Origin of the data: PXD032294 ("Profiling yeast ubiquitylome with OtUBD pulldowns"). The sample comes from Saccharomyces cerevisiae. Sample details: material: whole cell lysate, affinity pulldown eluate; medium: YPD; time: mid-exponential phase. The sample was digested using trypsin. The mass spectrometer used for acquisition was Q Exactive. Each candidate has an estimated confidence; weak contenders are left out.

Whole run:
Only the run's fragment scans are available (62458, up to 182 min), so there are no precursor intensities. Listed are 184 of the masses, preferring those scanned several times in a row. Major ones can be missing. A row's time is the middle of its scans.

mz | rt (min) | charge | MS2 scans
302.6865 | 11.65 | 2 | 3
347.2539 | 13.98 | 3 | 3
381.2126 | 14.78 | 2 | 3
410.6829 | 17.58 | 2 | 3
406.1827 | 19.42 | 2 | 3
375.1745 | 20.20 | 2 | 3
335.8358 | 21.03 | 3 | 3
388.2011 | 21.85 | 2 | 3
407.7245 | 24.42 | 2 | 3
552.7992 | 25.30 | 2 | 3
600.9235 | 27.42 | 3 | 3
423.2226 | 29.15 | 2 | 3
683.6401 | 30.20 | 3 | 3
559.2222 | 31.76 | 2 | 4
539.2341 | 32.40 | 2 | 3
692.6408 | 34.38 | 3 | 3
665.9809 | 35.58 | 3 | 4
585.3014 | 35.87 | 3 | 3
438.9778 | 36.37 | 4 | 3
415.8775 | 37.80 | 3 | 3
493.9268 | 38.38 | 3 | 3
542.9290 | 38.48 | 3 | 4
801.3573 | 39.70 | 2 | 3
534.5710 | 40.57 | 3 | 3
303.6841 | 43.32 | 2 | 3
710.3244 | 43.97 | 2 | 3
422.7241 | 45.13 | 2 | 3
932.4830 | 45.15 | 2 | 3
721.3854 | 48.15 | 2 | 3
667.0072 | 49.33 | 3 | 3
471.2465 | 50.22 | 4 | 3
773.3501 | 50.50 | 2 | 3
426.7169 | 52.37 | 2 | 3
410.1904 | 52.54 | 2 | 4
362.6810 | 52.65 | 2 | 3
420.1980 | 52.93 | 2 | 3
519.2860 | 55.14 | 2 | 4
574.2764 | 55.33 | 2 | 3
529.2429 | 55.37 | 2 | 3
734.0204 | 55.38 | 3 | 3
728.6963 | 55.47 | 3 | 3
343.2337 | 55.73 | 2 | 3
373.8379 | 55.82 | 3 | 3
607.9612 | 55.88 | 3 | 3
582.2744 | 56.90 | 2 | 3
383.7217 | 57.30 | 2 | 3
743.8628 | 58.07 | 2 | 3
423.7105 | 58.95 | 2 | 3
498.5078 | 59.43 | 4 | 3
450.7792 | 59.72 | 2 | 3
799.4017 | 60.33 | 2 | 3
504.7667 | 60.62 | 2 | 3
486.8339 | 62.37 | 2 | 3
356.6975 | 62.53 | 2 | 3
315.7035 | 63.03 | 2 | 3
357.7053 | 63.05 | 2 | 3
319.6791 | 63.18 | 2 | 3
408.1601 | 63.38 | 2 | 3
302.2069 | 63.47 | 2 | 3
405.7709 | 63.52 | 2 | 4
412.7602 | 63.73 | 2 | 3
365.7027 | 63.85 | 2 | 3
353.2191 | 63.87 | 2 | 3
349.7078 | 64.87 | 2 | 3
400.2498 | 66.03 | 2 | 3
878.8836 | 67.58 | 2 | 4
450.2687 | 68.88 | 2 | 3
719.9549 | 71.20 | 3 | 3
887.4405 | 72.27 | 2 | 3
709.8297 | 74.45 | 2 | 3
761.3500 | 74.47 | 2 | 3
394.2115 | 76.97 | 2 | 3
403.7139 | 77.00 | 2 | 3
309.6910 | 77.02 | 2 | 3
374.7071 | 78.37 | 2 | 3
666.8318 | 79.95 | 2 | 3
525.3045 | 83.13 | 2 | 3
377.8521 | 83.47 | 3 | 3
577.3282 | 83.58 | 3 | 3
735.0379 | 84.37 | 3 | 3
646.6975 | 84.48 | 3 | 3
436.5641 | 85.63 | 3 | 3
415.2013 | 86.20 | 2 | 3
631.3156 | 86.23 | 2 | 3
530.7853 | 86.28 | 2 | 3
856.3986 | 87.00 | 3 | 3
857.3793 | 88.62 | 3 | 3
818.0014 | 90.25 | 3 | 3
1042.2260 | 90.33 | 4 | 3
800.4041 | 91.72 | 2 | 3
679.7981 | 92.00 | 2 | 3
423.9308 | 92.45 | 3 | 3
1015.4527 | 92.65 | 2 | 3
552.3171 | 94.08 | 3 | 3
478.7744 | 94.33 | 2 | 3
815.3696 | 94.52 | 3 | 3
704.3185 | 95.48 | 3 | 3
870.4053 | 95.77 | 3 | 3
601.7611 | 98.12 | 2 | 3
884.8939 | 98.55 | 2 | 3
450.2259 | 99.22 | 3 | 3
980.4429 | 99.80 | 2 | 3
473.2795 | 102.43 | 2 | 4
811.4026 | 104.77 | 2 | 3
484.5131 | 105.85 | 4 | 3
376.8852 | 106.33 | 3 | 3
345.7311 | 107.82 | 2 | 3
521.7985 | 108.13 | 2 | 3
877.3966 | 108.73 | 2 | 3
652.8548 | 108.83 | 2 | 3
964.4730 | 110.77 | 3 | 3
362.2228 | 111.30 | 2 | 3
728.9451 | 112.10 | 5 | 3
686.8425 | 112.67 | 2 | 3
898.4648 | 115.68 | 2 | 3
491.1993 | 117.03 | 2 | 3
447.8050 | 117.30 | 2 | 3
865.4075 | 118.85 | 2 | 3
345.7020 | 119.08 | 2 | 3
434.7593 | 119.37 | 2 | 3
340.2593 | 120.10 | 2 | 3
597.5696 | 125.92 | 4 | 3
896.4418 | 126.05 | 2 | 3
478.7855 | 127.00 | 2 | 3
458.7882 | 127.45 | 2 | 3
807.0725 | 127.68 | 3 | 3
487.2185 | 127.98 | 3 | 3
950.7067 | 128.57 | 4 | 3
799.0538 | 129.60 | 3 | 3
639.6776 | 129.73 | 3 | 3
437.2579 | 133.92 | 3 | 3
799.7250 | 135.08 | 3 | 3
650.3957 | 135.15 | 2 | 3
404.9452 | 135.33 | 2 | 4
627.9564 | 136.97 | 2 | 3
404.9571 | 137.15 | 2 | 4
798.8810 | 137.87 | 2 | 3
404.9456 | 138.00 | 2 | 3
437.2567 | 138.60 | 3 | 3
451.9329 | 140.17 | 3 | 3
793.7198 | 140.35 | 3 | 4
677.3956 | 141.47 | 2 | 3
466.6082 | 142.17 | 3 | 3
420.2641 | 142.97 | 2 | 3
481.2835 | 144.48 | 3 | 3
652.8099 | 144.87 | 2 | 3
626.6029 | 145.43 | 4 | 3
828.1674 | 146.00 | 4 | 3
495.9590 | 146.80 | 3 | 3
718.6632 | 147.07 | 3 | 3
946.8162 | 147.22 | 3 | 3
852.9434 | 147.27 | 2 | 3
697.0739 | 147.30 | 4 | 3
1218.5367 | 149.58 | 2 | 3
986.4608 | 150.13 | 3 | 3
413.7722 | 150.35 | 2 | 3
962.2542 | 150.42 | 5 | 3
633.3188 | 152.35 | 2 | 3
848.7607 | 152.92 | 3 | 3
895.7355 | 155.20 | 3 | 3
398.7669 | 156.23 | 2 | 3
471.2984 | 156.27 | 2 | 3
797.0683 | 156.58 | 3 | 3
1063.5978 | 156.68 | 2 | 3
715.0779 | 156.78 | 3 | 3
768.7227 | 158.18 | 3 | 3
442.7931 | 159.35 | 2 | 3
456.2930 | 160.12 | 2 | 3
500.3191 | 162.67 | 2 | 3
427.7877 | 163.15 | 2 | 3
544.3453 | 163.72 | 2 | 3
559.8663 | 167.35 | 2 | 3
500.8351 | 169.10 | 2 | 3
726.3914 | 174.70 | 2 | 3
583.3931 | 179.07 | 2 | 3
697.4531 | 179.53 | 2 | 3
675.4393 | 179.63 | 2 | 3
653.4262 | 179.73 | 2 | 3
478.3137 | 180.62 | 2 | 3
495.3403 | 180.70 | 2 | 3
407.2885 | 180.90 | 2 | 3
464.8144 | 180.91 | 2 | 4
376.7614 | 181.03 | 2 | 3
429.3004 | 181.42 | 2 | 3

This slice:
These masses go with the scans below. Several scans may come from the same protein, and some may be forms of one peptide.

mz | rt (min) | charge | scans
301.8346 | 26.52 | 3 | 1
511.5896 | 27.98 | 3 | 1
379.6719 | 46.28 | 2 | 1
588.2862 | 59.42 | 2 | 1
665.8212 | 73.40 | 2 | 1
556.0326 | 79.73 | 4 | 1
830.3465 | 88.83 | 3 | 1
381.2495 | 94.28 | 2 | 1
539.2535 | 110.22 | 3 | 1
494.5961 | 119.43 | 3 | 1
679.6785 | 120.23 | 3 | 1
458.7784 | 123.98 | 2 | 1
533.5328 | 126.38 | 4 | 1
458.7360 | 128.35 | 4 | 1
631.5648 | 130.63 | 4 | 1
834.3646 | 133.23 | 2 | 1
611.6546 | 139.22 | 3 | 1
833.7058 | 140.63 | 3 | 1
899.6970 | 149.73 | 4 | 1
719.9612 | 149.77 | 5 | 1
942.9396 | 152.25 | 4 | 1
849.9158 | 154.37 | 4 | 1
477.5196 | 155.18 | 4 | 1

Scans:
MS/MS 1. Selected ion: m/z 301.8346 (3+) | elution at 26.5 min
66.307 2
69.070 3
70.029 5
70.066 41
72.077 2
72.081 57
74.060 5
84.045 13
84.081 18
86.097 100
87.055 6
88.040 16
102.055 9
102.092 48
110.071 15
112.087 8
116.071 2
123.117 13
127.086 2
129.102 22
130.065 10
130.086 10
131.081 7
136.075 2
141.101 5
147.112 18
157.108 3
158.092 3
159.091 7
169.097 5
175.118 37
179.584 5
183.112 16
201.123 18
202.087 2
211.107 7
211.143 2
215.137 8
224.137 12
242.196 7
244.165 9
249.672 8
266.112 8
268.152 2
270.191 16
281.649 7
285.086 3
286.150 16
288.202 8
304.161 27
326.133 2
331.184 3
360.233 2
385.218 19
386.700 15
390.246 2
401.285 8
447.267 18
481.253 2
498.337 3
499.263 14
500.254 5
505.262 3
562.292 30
Rank 1: LEVDGSKR
Posterior probability: 99%
From: Probable alpha-1,6-mannosyltransferase MNN11 (MNN11, P46985)
Peaks accounted for:
- 72.081: immonium V
- 84.045: immonium E-H2O
- 84.081: immonium K-NH3
- 86.097: immonium L/I
- 88.040: immonium D
- 102.055: immonium E
- 112.087: immonium R-NH3
- 157.108: y1-H2O
- 158.092: y1-NH3
- 175.118: y1
- 215.137: a2
- 224.137: y4++
- 281.649: y5++
- 331.184: y6++
- 386.700: y7-H2O++
- 390.246: y3
- 447.267: y4
- 562.292: y5

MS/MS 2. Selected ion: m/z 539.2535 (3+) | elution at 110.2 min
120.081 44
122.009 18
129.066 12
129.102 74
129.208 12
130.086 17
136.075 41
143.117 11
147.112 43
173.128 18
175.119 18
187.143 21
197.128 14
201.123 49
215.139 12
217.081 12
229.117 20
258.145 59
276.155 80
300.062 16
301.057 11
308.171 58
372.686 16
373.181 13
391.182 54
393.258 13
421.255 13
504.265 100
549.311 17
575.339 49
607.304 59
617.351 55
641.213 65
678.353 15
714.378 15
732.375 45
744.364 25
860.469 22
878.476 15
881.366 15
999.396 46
Rank 1: LGHIQEGC[Methylthio]DILDEK
Posterior probability: 99%
From: IML2-like protein YKR018C (YKR018C, P36114) (or a close relative)
Peaks accounted for:
- 129.102: y1-H2O
- 130.086: y1-NH3
- 143.117: a2
- 147.112: y1
- 201.123: internal-DI-CO
- 229.117: internal-DI
- 258.145: y2-H2O
- 276.155: y2
- 308.171: b3
- 391.182: y3
- 393.258: a4
- 421.255: b4
- 504.265: y4
- 549.311: b5
- 617.351: y5
- 678.353: b6
- 732.375: y6
- 881.366: y7
- 999.396: b9

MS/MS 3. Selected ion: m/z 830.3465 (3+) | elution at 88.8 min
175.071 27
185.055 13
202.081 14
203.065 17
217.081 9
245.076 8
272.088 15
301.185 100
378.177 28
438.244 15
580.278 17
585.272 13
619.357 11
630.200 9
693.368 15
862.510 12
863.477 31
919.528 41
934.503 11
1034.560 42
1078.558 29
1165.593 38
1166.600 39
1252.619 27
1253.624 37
Rank 1: DSSNSEDSEDEEMDGPTLLHPGK
Posterior probability: 90%
From: IML2-like protein YKR018C (YKR018C, P36114) (or a close relative)
Peaks accounted for:
- 175.071: a2
- 185.055: b2-H2O
- 202.081: internal-SN
- 203.065: b2
- 217.081: internal-SE
- 245.076: internal-ED
- 272.088: b3-H2O
- 301.185: y3
- 438.244: y4
- 862.510: y8
- 919.528: y9
- 1034.560: y10
- 1165.593: y11
- 1166.600: y11 isotope

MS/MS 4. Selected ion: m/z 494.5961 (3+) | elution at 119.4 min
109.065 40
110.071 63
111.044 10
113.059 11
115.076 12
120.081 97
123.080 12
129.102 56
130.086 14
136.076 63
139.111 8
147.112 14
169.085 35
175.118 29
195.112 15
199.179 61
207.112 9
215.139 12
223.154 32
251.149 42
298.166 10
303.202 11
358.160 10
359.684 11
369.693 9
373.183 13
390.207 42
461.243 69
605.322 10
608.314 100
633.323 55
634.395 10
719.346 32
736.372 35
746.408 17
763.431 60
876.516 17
Rank 1: KFDELLQFAQSR
Posterior probability: 99%
From: Vacuolar protein sorting-associated protein 16 (VPS16, Q03308)
Peaks accounted for:
- 120.081: immonium F
- 175.118: y1
- 358.160: internal-DEL
- 359.684: y6-H2O++
- 373.183: b3-H2O
- 390.207: y3
- 461.243: y4
- 608.314: y5
- 633.323: b5
- 719.346: y6-NH3
- 736.372: y6
- 746.408: b6

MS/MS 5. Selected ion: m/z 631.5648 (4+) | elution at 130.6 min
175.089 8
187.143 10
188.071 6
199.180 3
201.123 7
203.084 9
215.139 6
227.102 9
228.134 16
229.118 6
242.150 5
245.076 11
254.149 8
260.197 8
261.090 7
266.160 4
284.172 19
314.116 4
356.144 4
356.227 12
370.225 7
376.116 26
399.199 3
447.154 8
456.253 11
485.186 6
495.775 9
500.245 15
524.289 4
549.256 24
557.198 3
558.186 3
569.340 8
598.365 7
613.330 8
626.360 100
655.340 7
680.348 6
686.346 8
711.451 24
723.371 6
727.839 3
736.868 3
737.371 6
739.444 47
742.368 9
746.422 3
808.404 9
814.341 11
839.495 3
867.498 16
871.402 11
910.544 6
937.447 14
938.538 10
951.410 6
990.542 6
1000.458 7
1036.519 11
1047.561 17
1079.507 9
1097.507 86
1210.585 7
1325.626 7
Rank 1: LRGELGLQAMEDLPEEEITDHK
Posterior probability: 99%
From: IML2-like protein YKR018C (YKR018C, P36114) (or a close relative)
Peaks accounted for:
- 175.089: internal-AM-CO
- 187.143: internal-IT-CO
- 201.123: internal-DL-CO
- 203.084: internal-AM
- 215.139: internal-IT
- 227.102: internal-PE
- 229.118: internal-DL
- 242.150: internal-LQ
- 245.076: internal-ED
- 261.090: internal-ME
- 266.160: y2-H2O
- 284.172: y2
- 356.144: internal-PEE
- 370.225: b7++
- 376.116: internal-MED
- 399.199: y3
- 447.154: internal-AMED
- 456.253: b4
- 485.186: internal-PEEE
- 500.245: y4
- 549.256: y9++
- 569.340: b5
- 598.365: a6
- 613.330: y5
- 626.360: b6
- 711.451: a7
- 727.839: y12++
- 739.444: b7
- 742.368: y6
- 867.498: b8
- 871.402: y7
- 910.544: a9
- 938.538: b9
- 1000.458: y8
- 1079.507: y9-H2O
- 1097.507: y9
- 1210.585: y10
- 1325.626: y11

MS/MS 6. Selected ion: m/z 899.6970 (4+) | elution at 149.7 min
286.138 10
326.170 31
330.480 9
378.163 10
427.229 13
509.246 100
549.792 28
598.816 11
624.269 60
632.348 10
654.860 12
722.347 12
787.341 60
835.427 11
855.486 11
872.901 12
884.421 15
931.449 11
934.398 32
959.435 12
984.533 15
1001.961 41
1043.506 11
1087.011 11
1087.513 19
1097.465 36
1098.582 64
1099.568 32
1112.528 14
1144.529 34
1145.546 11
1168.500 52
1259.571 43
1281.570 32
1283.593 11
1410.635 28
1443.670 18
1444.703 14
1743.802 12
Rank 1: AKKEELGVENPLDGIATSPVHEIAYFYN[Deamidated]GYNR
Posterior probability: 90%
From: IML2-like protein YKR018C (YKR018C, P36114)
Peaks accounted for:
- 286.138: internal-GVE
- 326.170: internal-PLD
- 509.246: y4
- 549.792: b10++
- 624.269: y5
- 654.860: b12++
- 787.341: y6
- 855.486: b8
- 934.398: y7
- 984.533: b9
- 1001.961: y17++
- 1087.011: y19++
- 1087.513: y19++ isotope
- 1097.465: y8
- 1098.582: b10
- 1144.529: y20++
- 1168.500: y9
- 1281.570: y10
- 1410.635: y11
- 1743.802: y14

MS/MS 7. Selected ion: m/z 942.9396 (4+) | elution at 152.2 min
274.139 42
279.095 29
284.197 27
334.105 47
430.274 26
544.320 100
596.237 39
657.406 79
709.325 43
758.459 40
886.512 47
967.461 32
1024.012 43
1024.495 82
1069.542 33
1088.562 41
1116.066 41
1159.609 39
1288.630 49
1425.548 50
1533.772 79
Rank 1: AM[Oxidation]DYVLDDNADEGLALLDESDAKEASDQTINALAR
Posterior probability: 90%
From: IML2-like protein YKR018C (YKR018C, P36114) (or a close relative)
Peaks accounted for:
- 334.105: b3
- 430.274: y4
- 544.320: y5
- 596.237: b5
- 657.406: y6
- 709.325: b6
- 758.459: y7
- 886.512: y8
- 967.461: y18++
- 1024.012: y19++
- 1088.562: y10
- 1116.066: y21++
- 1159.609: y11
- 1288.630: y12
- 1425.548: b13

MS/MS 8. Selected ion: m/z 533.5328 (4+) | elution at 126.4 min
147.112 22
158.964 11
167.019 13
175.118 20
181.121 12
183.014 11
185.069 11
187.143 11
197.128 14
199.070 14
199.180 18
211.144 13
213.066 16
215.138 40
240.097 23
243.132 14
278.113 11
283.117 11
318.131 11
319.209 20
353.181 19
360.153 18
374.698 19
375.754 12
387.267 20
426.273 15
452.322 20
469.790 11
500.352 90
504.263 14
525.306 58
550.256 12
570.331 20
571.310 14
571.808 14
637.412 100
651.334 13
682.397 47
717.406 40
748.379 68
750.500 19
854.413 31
Rank 1: none found

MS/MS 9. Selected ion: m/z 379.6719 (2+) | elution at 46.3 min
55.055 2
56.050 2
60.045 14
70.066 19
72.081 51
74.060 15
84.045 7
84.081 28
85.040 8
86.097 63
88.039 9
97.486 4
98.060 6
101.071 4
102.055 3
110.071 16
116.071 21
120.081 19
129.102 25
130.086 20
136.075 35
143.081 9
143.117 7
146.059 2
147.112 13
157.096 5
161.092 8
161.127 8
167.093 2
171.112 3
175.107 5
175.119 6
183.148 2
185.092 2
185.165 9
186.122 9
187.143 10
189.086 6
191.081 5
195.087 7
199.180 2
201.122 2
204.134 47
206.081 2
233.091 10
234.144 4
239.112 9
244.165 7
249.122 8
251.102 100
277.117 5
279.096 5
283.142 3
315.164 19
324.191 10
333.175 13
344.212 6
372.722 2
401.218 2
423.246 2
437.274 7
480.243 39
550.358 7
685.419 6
Rank 1: unassigned

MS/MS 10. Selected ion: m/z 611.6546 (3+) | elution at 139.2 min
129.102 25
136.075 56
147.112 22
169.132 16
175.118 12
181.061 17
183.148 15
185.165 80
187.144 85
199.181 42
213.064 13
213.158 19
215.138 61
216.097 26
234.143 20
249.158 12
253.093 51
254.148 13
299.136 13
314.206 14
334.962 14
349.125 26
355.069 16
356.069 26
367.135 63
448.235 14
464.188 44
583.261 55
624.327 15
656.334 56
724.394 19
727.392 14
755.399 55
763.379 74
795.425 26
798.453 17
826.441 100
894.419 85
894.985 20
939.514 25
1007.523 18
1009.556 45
Rank 1: GRLEEAVALMDSIDVSK
Posterior probability: 99%
From: IML2-like protein YKR018C (YKR018C, P36114) (or a close relative)
Peaks accounted for:
- 129.102: y1-H2O
- 147.112: y1
- 234.143: y2
- 448.235: y4
- 656.334: b6
- 755.399: b7
- 763.379: y7
- 826.441: b8
- 894.419: y8
- 939.514: b9

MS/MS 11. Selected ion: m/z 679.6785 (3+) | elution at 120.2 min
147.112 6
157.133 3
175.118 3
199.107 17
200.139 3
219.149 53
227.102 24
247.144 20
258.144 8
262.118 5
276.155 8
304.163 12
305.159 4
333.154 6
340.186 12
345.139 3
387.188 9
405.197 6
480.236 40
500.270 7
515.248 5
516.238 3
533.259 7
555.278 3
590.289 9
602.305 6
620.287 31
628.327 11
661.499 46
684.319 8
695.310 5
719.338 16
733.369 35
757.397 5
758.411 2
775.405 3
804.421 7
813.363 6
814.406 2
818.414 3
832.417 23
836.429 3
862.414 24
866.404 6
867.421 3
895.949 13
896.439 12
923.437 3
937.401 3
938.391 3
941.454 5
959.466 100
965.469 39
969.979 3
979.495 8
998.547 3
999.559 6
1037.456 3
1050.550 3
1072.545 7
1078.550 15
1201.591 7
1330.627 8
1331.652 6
Rank 1: VFGFGAKEEIPELSQEEK
Posterior probability: 99%
From: IML2-like protein YKR018C (YKR018C, P36114) (or a close relative)
Peaks accounted for:
- 147.112: y1
- 199.107: internal-PE-CO
- 200.139: internal-AK
- 219.149: a2
- 227.102: internal-PE
- 247.144: b2
- 258.144: y2-H2O
- 262.118: internal-GFG
- 276.155: y2
- 304.163: b3
- 333.154: internal-GFGA
- 340.186: internal-EIP
- 345.139: internal-SQE
- 387.188: y3-H2O
- 405.197: y3
- 480.236: y8++
- 500.270: internal-KEEI
- 515.248: y4-H2O
- 533.259: y4
- 555.278: internal-PELSQ
- 620.287: y5
- 684.319: internal-PELSQE
- 733.369: y6
- 818.414: b8-H2O
- 836.429: b8
- 862.414: y7
- 867.421: y15++
- 895.949: y16++
- 941.454: y8-H2O
- 959.466: y8
- 965.469: b9
- 1072.545: y9
- 1078.550: b10
- 1201.591: y10
- 1330.627: y11

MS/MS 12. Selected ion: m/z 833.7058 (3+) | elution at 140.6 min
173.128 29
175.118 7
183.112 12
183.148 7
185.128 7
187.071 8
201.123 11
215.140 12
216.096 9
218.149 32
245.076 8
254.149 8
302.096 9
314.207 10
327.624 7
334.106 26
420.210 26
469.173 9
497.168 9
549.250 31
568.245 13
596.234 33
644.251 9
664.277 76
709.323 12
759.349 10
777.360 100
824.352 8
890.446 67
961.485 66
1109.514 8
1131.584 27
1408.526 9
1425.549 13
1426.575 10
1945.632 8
Compared with scan 7, this peptide measures about 1269.63 Da lighter. Recurring here: that scan's b3, b5, b6 and b13.
Rank 1: AM[Oxidation]DYVLDDNADEGLALLDESDAK
Posterior probability: 99%
From: IML2-like protein YKR018C (YKR018C, P36114) (or a close relative)
Peaks accounted for:
- 185.128: internal-LA
- 187.071: internal-AD
- 201.123: y2-NH3
- 218.149: y2
- 245.076: internal-DE
- 302.096: internal-DEG
- 334.106: b3
- 420.210: y4
- 469.173: a4
- 497.168: b4
- 549.250: y5
- 568.245: a5
- 596.234: b5
- 664.277: y6
- 709.323: b6
- 759.349: y7-H2O
- 777.360: y7
- 824.352: b7
- 890.446: y8
- 961.485: y9
- 1131.584: y11
- 1408.526: b13-NH3
- 1425.549: b13

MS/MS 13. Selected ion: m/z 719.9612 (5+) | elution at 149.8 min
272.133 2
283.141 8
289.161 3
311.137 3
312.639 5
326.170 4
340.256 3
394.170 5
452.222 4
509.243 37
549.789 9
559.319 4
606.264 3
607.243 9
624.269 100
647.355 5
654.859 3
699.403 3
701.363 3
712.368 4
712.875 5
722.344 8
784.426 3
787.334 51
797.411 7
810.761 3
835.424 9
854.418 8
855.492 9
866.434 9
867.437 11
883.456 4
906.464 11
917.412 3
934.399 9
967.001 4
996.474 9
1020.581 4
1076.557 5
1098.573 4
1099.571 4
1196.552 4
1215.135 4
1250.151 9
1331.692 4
Same neutral mass as scan 6, at another charge and at about the same time. Recurring here: scan 6's b8, b10, b10++, b12++, y4, y5, y6 and y7.
Rank 1: AKKEELGVENPLDGIATSPVHEIAYFYN[Deamidated]GYNR
Posterior probability: 90%
From: IML2-like protein YKR018C (YKR018C, P36114)
Peaks accounted for:
- 272.133: y2-NH3
- 283.141: internal-YF-CO
- 289.161: y2
- 311.137: internal-YF
- 312.639: y5++
- 326.170: internal-PLD
- 394.170: y6++
- 452.222: y3
- 509.243: y4
- 549.789: b10++
- 607.243: y5-NH3
- 624.269: y5
- 654.859: b12++
- 699.403: b6
- 712.368: b13++
- 712.875: b13++ isotope
- 787.334: y6
- 855.492: b8
- 883.456: b17++
- 934.399: y7
- 967.001: b19-NH3++
- 1098.573: b10
- 1099.571: b10 isotope
- 1250.151: b24++
- 1331.692: b25++

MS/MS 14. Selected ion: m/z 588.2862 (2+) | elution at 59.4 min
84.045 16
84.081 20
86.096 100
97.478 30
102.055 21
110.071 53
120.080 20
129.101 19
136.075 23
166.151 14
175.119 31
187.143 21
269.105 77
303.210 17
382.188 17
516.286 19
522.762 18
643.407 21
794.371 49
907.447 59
Rank 1: MHIYDVGGQR
Posterior probability: 99%
From: Guanine nucleotide-binding protein alpha-2 subunit (GPA2, P10823)
Peaks accounted for:
- 84.045: immonium Q-NH3
- 86.096: immonium L/I
- 110.071: immonium H
- 136.075: immonium Y
- 175.119: y1
- 269.105: b2
- 382.188: b3
- 516.286: y5
- 522.762: y9++
- 794.371: y7
- 907.447: y8

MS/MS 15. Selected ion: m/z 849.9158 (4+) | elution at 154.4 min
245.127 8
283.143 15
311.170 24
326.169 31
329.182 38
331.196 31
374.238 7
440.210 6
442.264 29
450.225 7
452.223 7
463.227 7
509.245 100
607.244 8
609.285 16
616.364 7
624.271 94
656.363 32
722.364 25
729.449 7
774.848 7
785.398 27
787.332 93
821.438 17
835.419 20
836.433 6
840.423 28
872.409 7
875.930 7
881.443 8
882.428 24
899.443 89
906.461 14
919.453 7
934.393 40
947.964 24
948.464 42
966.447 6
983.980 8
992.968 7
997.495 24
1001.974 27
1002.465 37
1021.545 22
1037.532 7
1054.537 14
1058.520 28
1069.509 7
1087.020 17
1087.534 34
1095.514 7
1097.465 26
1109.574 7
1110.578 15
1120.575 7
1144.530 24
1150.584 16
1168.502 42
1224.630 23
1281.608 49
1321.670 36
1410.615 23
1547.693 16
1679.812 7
Compared with scan 6, the neutral mass is about 199.12 Da lighter. Shared peaks include that scan's y6, y7, y8, y9, y11, y17++, y19++ and y20++. Shifted by that mass, divided by the ion's charge: scan 6's b8 to 656.363 (b6 here), b9 to 785.398 (b7 here), b10 to 899.443 (b8 here), b10++ to 450.225 (b8++ here).
Rank 1: KEELGVENPLDGIATSPVHEIAYFYN[Deamidated]GYNR
Posterior probability: 99%
From: IML2-like protein YKR018C (YKR018C, P36114)
Peaks accounted for:
- 326.169: internal-PLD
- 440.210: internal-VENP
- 450.225: b8++
- 452.223: y3
- 463.227: internal-PVHE
- 509.245: y4
- 607.244: y5-NH3
- 624.271: y5
- 656.363: b6
- 785.398: b7
- 787.332: y6
- 872.409: y14++
- 875.930: b17++
- 881.443: b8-H2O
- 882.428: b8-NH3
- 899.443: b8
- 934.393: y7
- 966.447: y16++
- 992.968: y17-H2O++
- 1001.974: y17++
- 1058.520: b20++
- 1087.020: y19++
- 1097.465: y8
- 1109.574: b10
- 1144.530: y20++
- 1150.584: b22++
- 1168.502: y9
- 1281.608: b12
- 1410.615: y11
- 1547.693: y12

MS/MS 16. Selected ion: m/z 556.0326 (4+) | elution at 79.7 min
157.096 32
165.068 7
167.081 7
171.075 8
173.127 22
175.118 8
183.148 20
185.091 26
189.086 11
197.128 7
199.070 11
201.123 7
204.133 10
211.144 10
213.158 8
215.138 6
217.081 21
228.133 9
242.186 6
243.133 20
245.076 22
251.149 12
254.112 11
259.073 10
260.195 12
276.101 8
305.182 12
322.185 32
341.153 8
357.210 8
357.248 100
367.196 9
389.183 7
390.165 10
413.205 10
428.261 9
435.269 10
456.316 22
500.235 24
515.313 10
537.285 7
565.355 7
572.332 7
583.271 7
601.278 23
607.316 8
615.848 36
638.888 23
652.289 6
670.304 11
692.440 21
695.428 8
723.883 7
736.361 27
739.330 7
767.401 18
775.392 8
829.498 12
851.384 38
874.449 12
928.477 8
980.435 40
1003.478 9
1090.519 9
Rank 1: SPSIDTSSSESNSLHHVVPIK
Posterior probability: 99%
From: Transposon Ty1-ER2 Gag-Pol polyprotein (TY1B-ER2, Q03619) (or a close relative)
Peaks accounted for:
- 157.096: a2
- 167.081: b2-H2O
- 171.075: internal-TS-H2O
- 173.127: internal-SI-CO
- 183.148: internal-PI-CO
- 185.091: b2
- 189.086: internal-TS
- 197.128: internal-VP
- 199.070: internal-DT-H2O
- 201.123: internal-SI
- 211.144: internal-PI
- 217.081: internal-DT
- 242.186: y2-H2O
- 251.149: internal-LH
- 254.112: b3-H2O
- 260.195: y2
- 357.248: y3
- 367.196: b4-H2O
- 456.316: y4
- 500.235: b5
- 515.313: y9++
- 572.332: y10++
- 583.271: b6-H2O
- 601.278: b6
- 615.848: y11++
- 670.304: b7-H2O
- 692.440: y6
- 723.883: y13++
- 767.401: y14++
- 829.498: y7

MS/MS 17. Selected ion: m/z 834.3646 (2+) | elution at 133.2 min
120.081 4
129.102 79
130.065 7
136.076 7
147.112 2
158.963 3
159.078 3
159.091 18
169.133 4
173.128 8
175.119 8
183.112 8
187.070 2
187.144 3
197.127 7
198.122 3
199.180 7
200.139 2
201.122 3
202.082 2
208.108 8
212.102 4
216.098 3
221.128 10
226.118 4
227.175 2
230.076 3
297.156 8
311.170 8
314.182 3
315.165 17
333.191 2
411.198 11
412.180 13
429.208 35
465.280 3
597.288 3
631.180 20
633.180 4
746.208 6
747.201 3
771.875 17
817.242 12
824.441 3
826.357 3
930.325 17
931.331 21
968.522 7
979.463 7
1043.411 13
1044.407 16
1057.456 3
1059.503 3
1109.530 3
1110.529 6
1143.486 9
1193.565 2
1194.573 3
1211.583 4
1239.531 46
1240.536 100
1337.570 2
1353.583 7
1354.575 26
Rank 1: not identified

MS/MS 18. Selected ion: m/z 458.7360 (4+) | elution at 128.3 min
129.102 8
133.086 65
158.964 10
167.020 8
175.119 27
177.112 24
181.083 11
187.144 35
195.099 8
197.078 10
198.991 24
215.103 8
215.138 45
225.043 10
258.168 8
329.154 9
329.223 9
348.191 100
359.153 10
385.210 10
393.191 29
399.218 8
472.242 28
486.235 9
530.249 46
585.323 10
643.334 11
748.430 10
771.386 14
Rank 1: DKDLLQFAEQIHSMR isolated at M+1
Posterior probability: 99%
From: IML2-like protein YKR018C (YKR018C, P36114) (or a close relative)
Peaks accounted for:
- 175.119: y1
- 348.191: b6-H2O++
- 359.153: b3
- 393.191: y3
- 472.242: b4
- 486.235: y8++
- 530.249: y4
- 585.323: b5
- 643.334: y5
- 771.386: y6

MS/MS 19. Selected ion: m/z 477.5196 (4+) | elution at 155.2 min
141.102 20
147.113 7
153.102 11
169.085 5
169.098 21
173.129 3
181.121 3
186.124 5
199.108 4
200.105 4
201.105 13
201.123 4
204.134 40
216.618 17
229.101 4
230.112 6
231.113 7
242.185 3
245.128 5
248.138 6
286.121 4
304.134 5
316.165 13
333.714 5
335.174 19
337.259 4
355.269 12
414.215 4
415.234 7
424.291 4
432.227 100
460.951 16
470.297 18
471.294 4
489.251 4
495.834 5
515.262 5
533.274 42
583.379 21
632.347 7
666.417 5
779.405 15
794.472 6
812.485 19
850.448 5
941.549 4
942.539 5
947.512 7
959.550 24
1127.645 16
Rank 1: no confident match

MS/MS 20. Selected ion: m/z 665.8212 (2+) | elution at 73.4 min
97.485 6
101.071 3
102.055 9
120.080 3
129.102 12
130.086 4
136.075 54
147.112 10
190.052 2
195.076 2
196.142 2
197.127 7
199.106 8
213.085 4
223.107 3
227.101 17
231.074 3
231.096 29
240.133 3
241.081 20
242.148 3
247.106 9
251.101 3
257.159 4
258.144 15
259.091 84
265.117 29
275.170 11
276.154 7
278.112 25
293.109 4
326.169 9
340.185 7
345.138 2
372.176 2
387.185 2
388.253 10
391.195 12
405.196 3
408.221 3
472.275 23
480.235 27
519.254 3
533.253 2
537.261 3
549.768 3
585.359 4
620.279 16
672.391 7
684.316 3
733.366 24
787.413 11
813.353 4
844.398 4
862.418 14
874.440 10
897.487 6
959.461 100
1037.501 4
Relative to scan 11, this peptide measures about 706.39 Da lighter. Recurring here: that scan's y2, y3, y4, y5, y6, y7, y8 and y8++. Moved by the same mass: that scan's b9 to 259.091 (b2 here).
Rank 1: EEIPELSQEEK
Posterior probability: 99%
From: IML2-like protein YKR018C (YKR018C, P36114) (or a close relative)
Peaks accounted for:
- 101.071: immonium Q
- 102.055: a1
- 129.102: y1-H2O
- 130.086: y1-NH3
- 147.112: y1
- 199.106: internal-PE-CO
- 227.101: internal-PE
- 231.096: a2
- 241.081: b2-H2O
- 258.144: y2-H2O
- 259.091: b2
- 276.154: y2
- 340.185: internal-EIP
- 345.138: internal-SQE
- 372.176: b3
- 387.185: y3-H2O
- 405.196: y3
- 480.235: y8++
- 533.253: y4
- 620.279: y5
- 684.316: internal-PELSQE
- 733.366: y6
- 844.398: y7-H2O
- 862.418: y7
- 959.461: y8

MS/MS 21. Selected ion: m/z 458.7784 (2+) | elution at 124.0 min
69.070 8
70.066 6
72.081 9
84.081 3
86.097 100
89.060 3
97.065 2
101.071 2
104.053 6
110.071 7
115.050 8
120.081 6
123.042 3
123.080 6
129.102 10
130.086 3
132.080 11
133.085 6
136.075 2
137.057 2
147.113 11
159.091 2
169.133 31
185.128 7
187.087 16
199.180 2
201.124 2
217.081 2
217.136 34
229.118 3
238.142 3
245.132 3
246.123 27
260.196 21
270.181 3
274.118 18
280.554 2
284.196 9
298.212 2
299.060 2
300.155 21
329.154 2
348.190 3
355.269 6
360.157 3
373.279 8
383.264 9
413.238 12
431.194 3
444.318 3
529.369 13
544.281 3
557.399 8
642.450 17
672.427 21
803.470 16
Rank 1: IMDLALLK
Posterior probability: 99%
From: Probable alpha-1,6-mannosyltransferase MNN11 (MNN11, P46985)
Peaks accounted for:
- 84.081: immonium K-NH3
- 86.097: immonium L/I
- 104.053: immonium M
- 129.102: y1-H2O
- 130.086: y1-NH3
- 147.113: y1
- 185.128: internal-LA
- 201.124: internal-DL-CO
- 217.136: a2
- 229.118: internal-DL
- 245.132: b2
- 260.196: y2
- 298.212: internal-LAL
- 300.155: internal-DLA
- 355.269: y3-H2O
- 360.157: b3
- 373.279: y3
- 413.238: internal-DLAL
- 431.194: internal-MDLA
- 444.318: y4
- 544.281: b5
- 557.399: y5
- 672.427: y6
- 803.470: y7

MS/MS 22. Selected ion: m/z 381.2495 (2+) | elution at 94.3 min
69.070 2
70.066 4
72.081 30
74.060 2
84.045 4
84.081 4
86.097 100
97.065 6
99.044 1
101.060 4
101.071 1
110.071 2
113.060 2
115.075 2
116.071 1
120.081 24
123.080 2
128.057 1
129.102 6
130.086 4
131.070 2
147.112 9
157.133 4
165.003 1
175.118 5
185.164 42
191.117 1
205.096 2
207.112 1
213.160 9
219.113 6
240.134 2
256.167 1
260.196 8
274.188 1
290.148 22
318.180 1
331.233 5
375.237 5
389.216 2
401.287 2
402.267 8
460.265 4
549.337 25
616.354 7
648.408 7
Rank 1: LVFAAIK
Posterior probability: 99%
From: Guanine nucleotide-binding protein alpha-2 subunit (GPA2, P10823)
Peaks accounted for:
- 72.081: immonium V
- 84.081: immonium K-NH3
- 86.097: immonium L/I
- 120.081: immonium F
- 129.102: y1-H2O
- 130.086: y1-NH3
- 147.112: y1
- 185.164: a2
- 191.117: internal-FA-CO
- 213.160: b2
- 219.113: internal-FA
- 256.167: internal-AAI
- 260.196: y2
- 290.148: internal-FAA
- 318.180: internal-VFA
- 331.233: y3
- 389.216: internal-VFAA
- 402.267: y4
- 549.337: y5
- 648.408: y6

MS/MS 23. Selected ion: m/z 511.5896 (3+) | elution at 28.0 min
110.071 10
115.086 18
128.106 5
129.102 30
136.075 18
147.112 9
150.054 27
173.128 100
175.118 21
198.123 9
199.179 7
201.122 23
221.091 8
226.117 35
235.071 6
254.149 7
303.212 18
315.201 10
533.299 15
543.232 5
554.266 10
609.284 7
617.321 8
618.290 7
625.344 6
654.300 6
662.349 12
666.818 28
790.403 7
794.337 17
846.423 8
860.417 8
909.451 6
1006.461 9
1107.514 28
Rank 1: TVPQTSEQETEKR
Posterior probability: 99%
From: Transposon Ty1-ER2 Gag-Pol polyprotein (TY1B-ER2, Q03619) (or a close relative)
Peaks accounted for:
- 173.128: a2
- 175.118: y1
- 198.123: internal-PQ-CO
- 201.122: b2
- 226.117: internal-PQ
- 303.212: y2
- 533.299: y4
- 554.266: y9++
- 609.284: y10-H2O++
- 618.290: y10++
- 662.349: y5
- 666.818: y11++
- 790.403: y6
- 1006.461: y8
- 1107.514: y9

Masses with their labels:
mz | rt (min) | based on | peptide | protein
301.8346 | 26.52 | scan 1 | LEVDGSKR | MNN11
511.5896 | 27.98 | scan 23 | TVPQTSEQETEKR | TY1B-ER2 (or a close relative)
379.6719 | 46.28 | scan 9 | unlabelled | -
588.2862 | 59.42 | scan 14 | MHIYDVGGQR | GPA2
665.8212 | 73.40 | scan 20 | EEIPELSQEEK | YKR018C (or a close relative)
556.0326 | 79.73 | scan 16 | SPSIDTSSSESNSLHHVVPIK | TY1B-ER2 (or a close relative)
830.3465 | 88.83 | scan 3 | DSSNSEDSEDEEMDGPTLLHPGK | YKR018C (or a close relative)
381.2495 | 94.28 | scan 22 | LVFAAIK | GPA2
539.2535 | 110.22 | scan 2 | LGHIQEGC[Methylthio]DILDEK | YKR018C (or a close relative)
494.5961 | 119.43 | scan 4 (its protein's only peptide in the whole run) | KFDELLQFAQSR | VPS16 (rests on one peptide)
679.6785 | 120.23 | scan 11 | VFGFGAKEEIPELSQEEK | YKR018C (or a close relative)
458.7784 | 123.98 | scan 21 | IMDLALLK | MNN11
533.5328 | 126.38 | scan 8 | unlabelled | -
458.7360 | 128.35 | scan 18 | DKDLLQFAEQIHSMR isolated at M+1 | YKR018C (or a close relative)
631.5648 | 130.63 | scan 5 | LRGELGLQAMEDLPEEEITDHK | YKR018C (or a close relative)
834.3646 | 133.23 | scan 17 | unlabelled | -
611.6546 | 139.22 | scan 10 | GRLEEAVALMDSIDVSK | YKR018C (or a close relative)
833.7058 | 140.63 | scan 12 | AM[Oxidation]DYVLDDNADEGLALLDESDAK | YKR018C (or a close relative)
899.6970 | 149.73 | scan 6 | AKKEELGVENPLDGIATSPVHEIAYFYN[Deamidated]GYNR | YKR018C
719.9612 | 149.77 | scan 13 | AKKEELGVENPLDGIATSPVHEIAYFYN[Deamidated]GYNR | YKR018C
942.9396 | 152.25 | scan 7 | AM[Oxidation]DYVLDDNADEGLALLDESDAKEASDQTINALAR | YKR018C (or a close relative)
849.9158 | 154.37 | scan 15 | KEELGVENPLDGIATSPVHEIAYFYN[Deamidated]GYNR | YKR018C
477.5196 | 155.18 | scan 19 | unlabelled | -

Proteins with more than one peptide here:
- Scans 1 and 21: 2 peptides of Probable alpha-1,6-mannosyltransferase MNN11 (MNN11, P46985). These scans cover residues 107-114 and 261-268 of its 422 residues.
- Scans 2, 3, 5, 6, 7, 10, 11, 12, 13, 15, 18 and 20: 11 peptides of IML2-like protein YKR018C (YKR018C, P36114). These scans cover residues 4-21, 38-72, 220-234, 252-273, 373-395, 426-442, 555-586 and 629-642 of its 725 residues. 9 of the peptides could also come from a close relative.
- Scans 14 and 22: 2 peptides of Guanine nucleotide-binding protein alpha-2 subunit (GPA2, P10823). These scans cover residues 292-301 and 428-434 of its 449 residues.
- Scans 16 and 23: 2 peptides of Transposon Ty1-ER2 Gag-Pol polyprotein (TY1B-ER2, Q03619). These scans cover residues 1076-1088 and 1093-1113 of its 1755 residues. Each could also come from a close relative.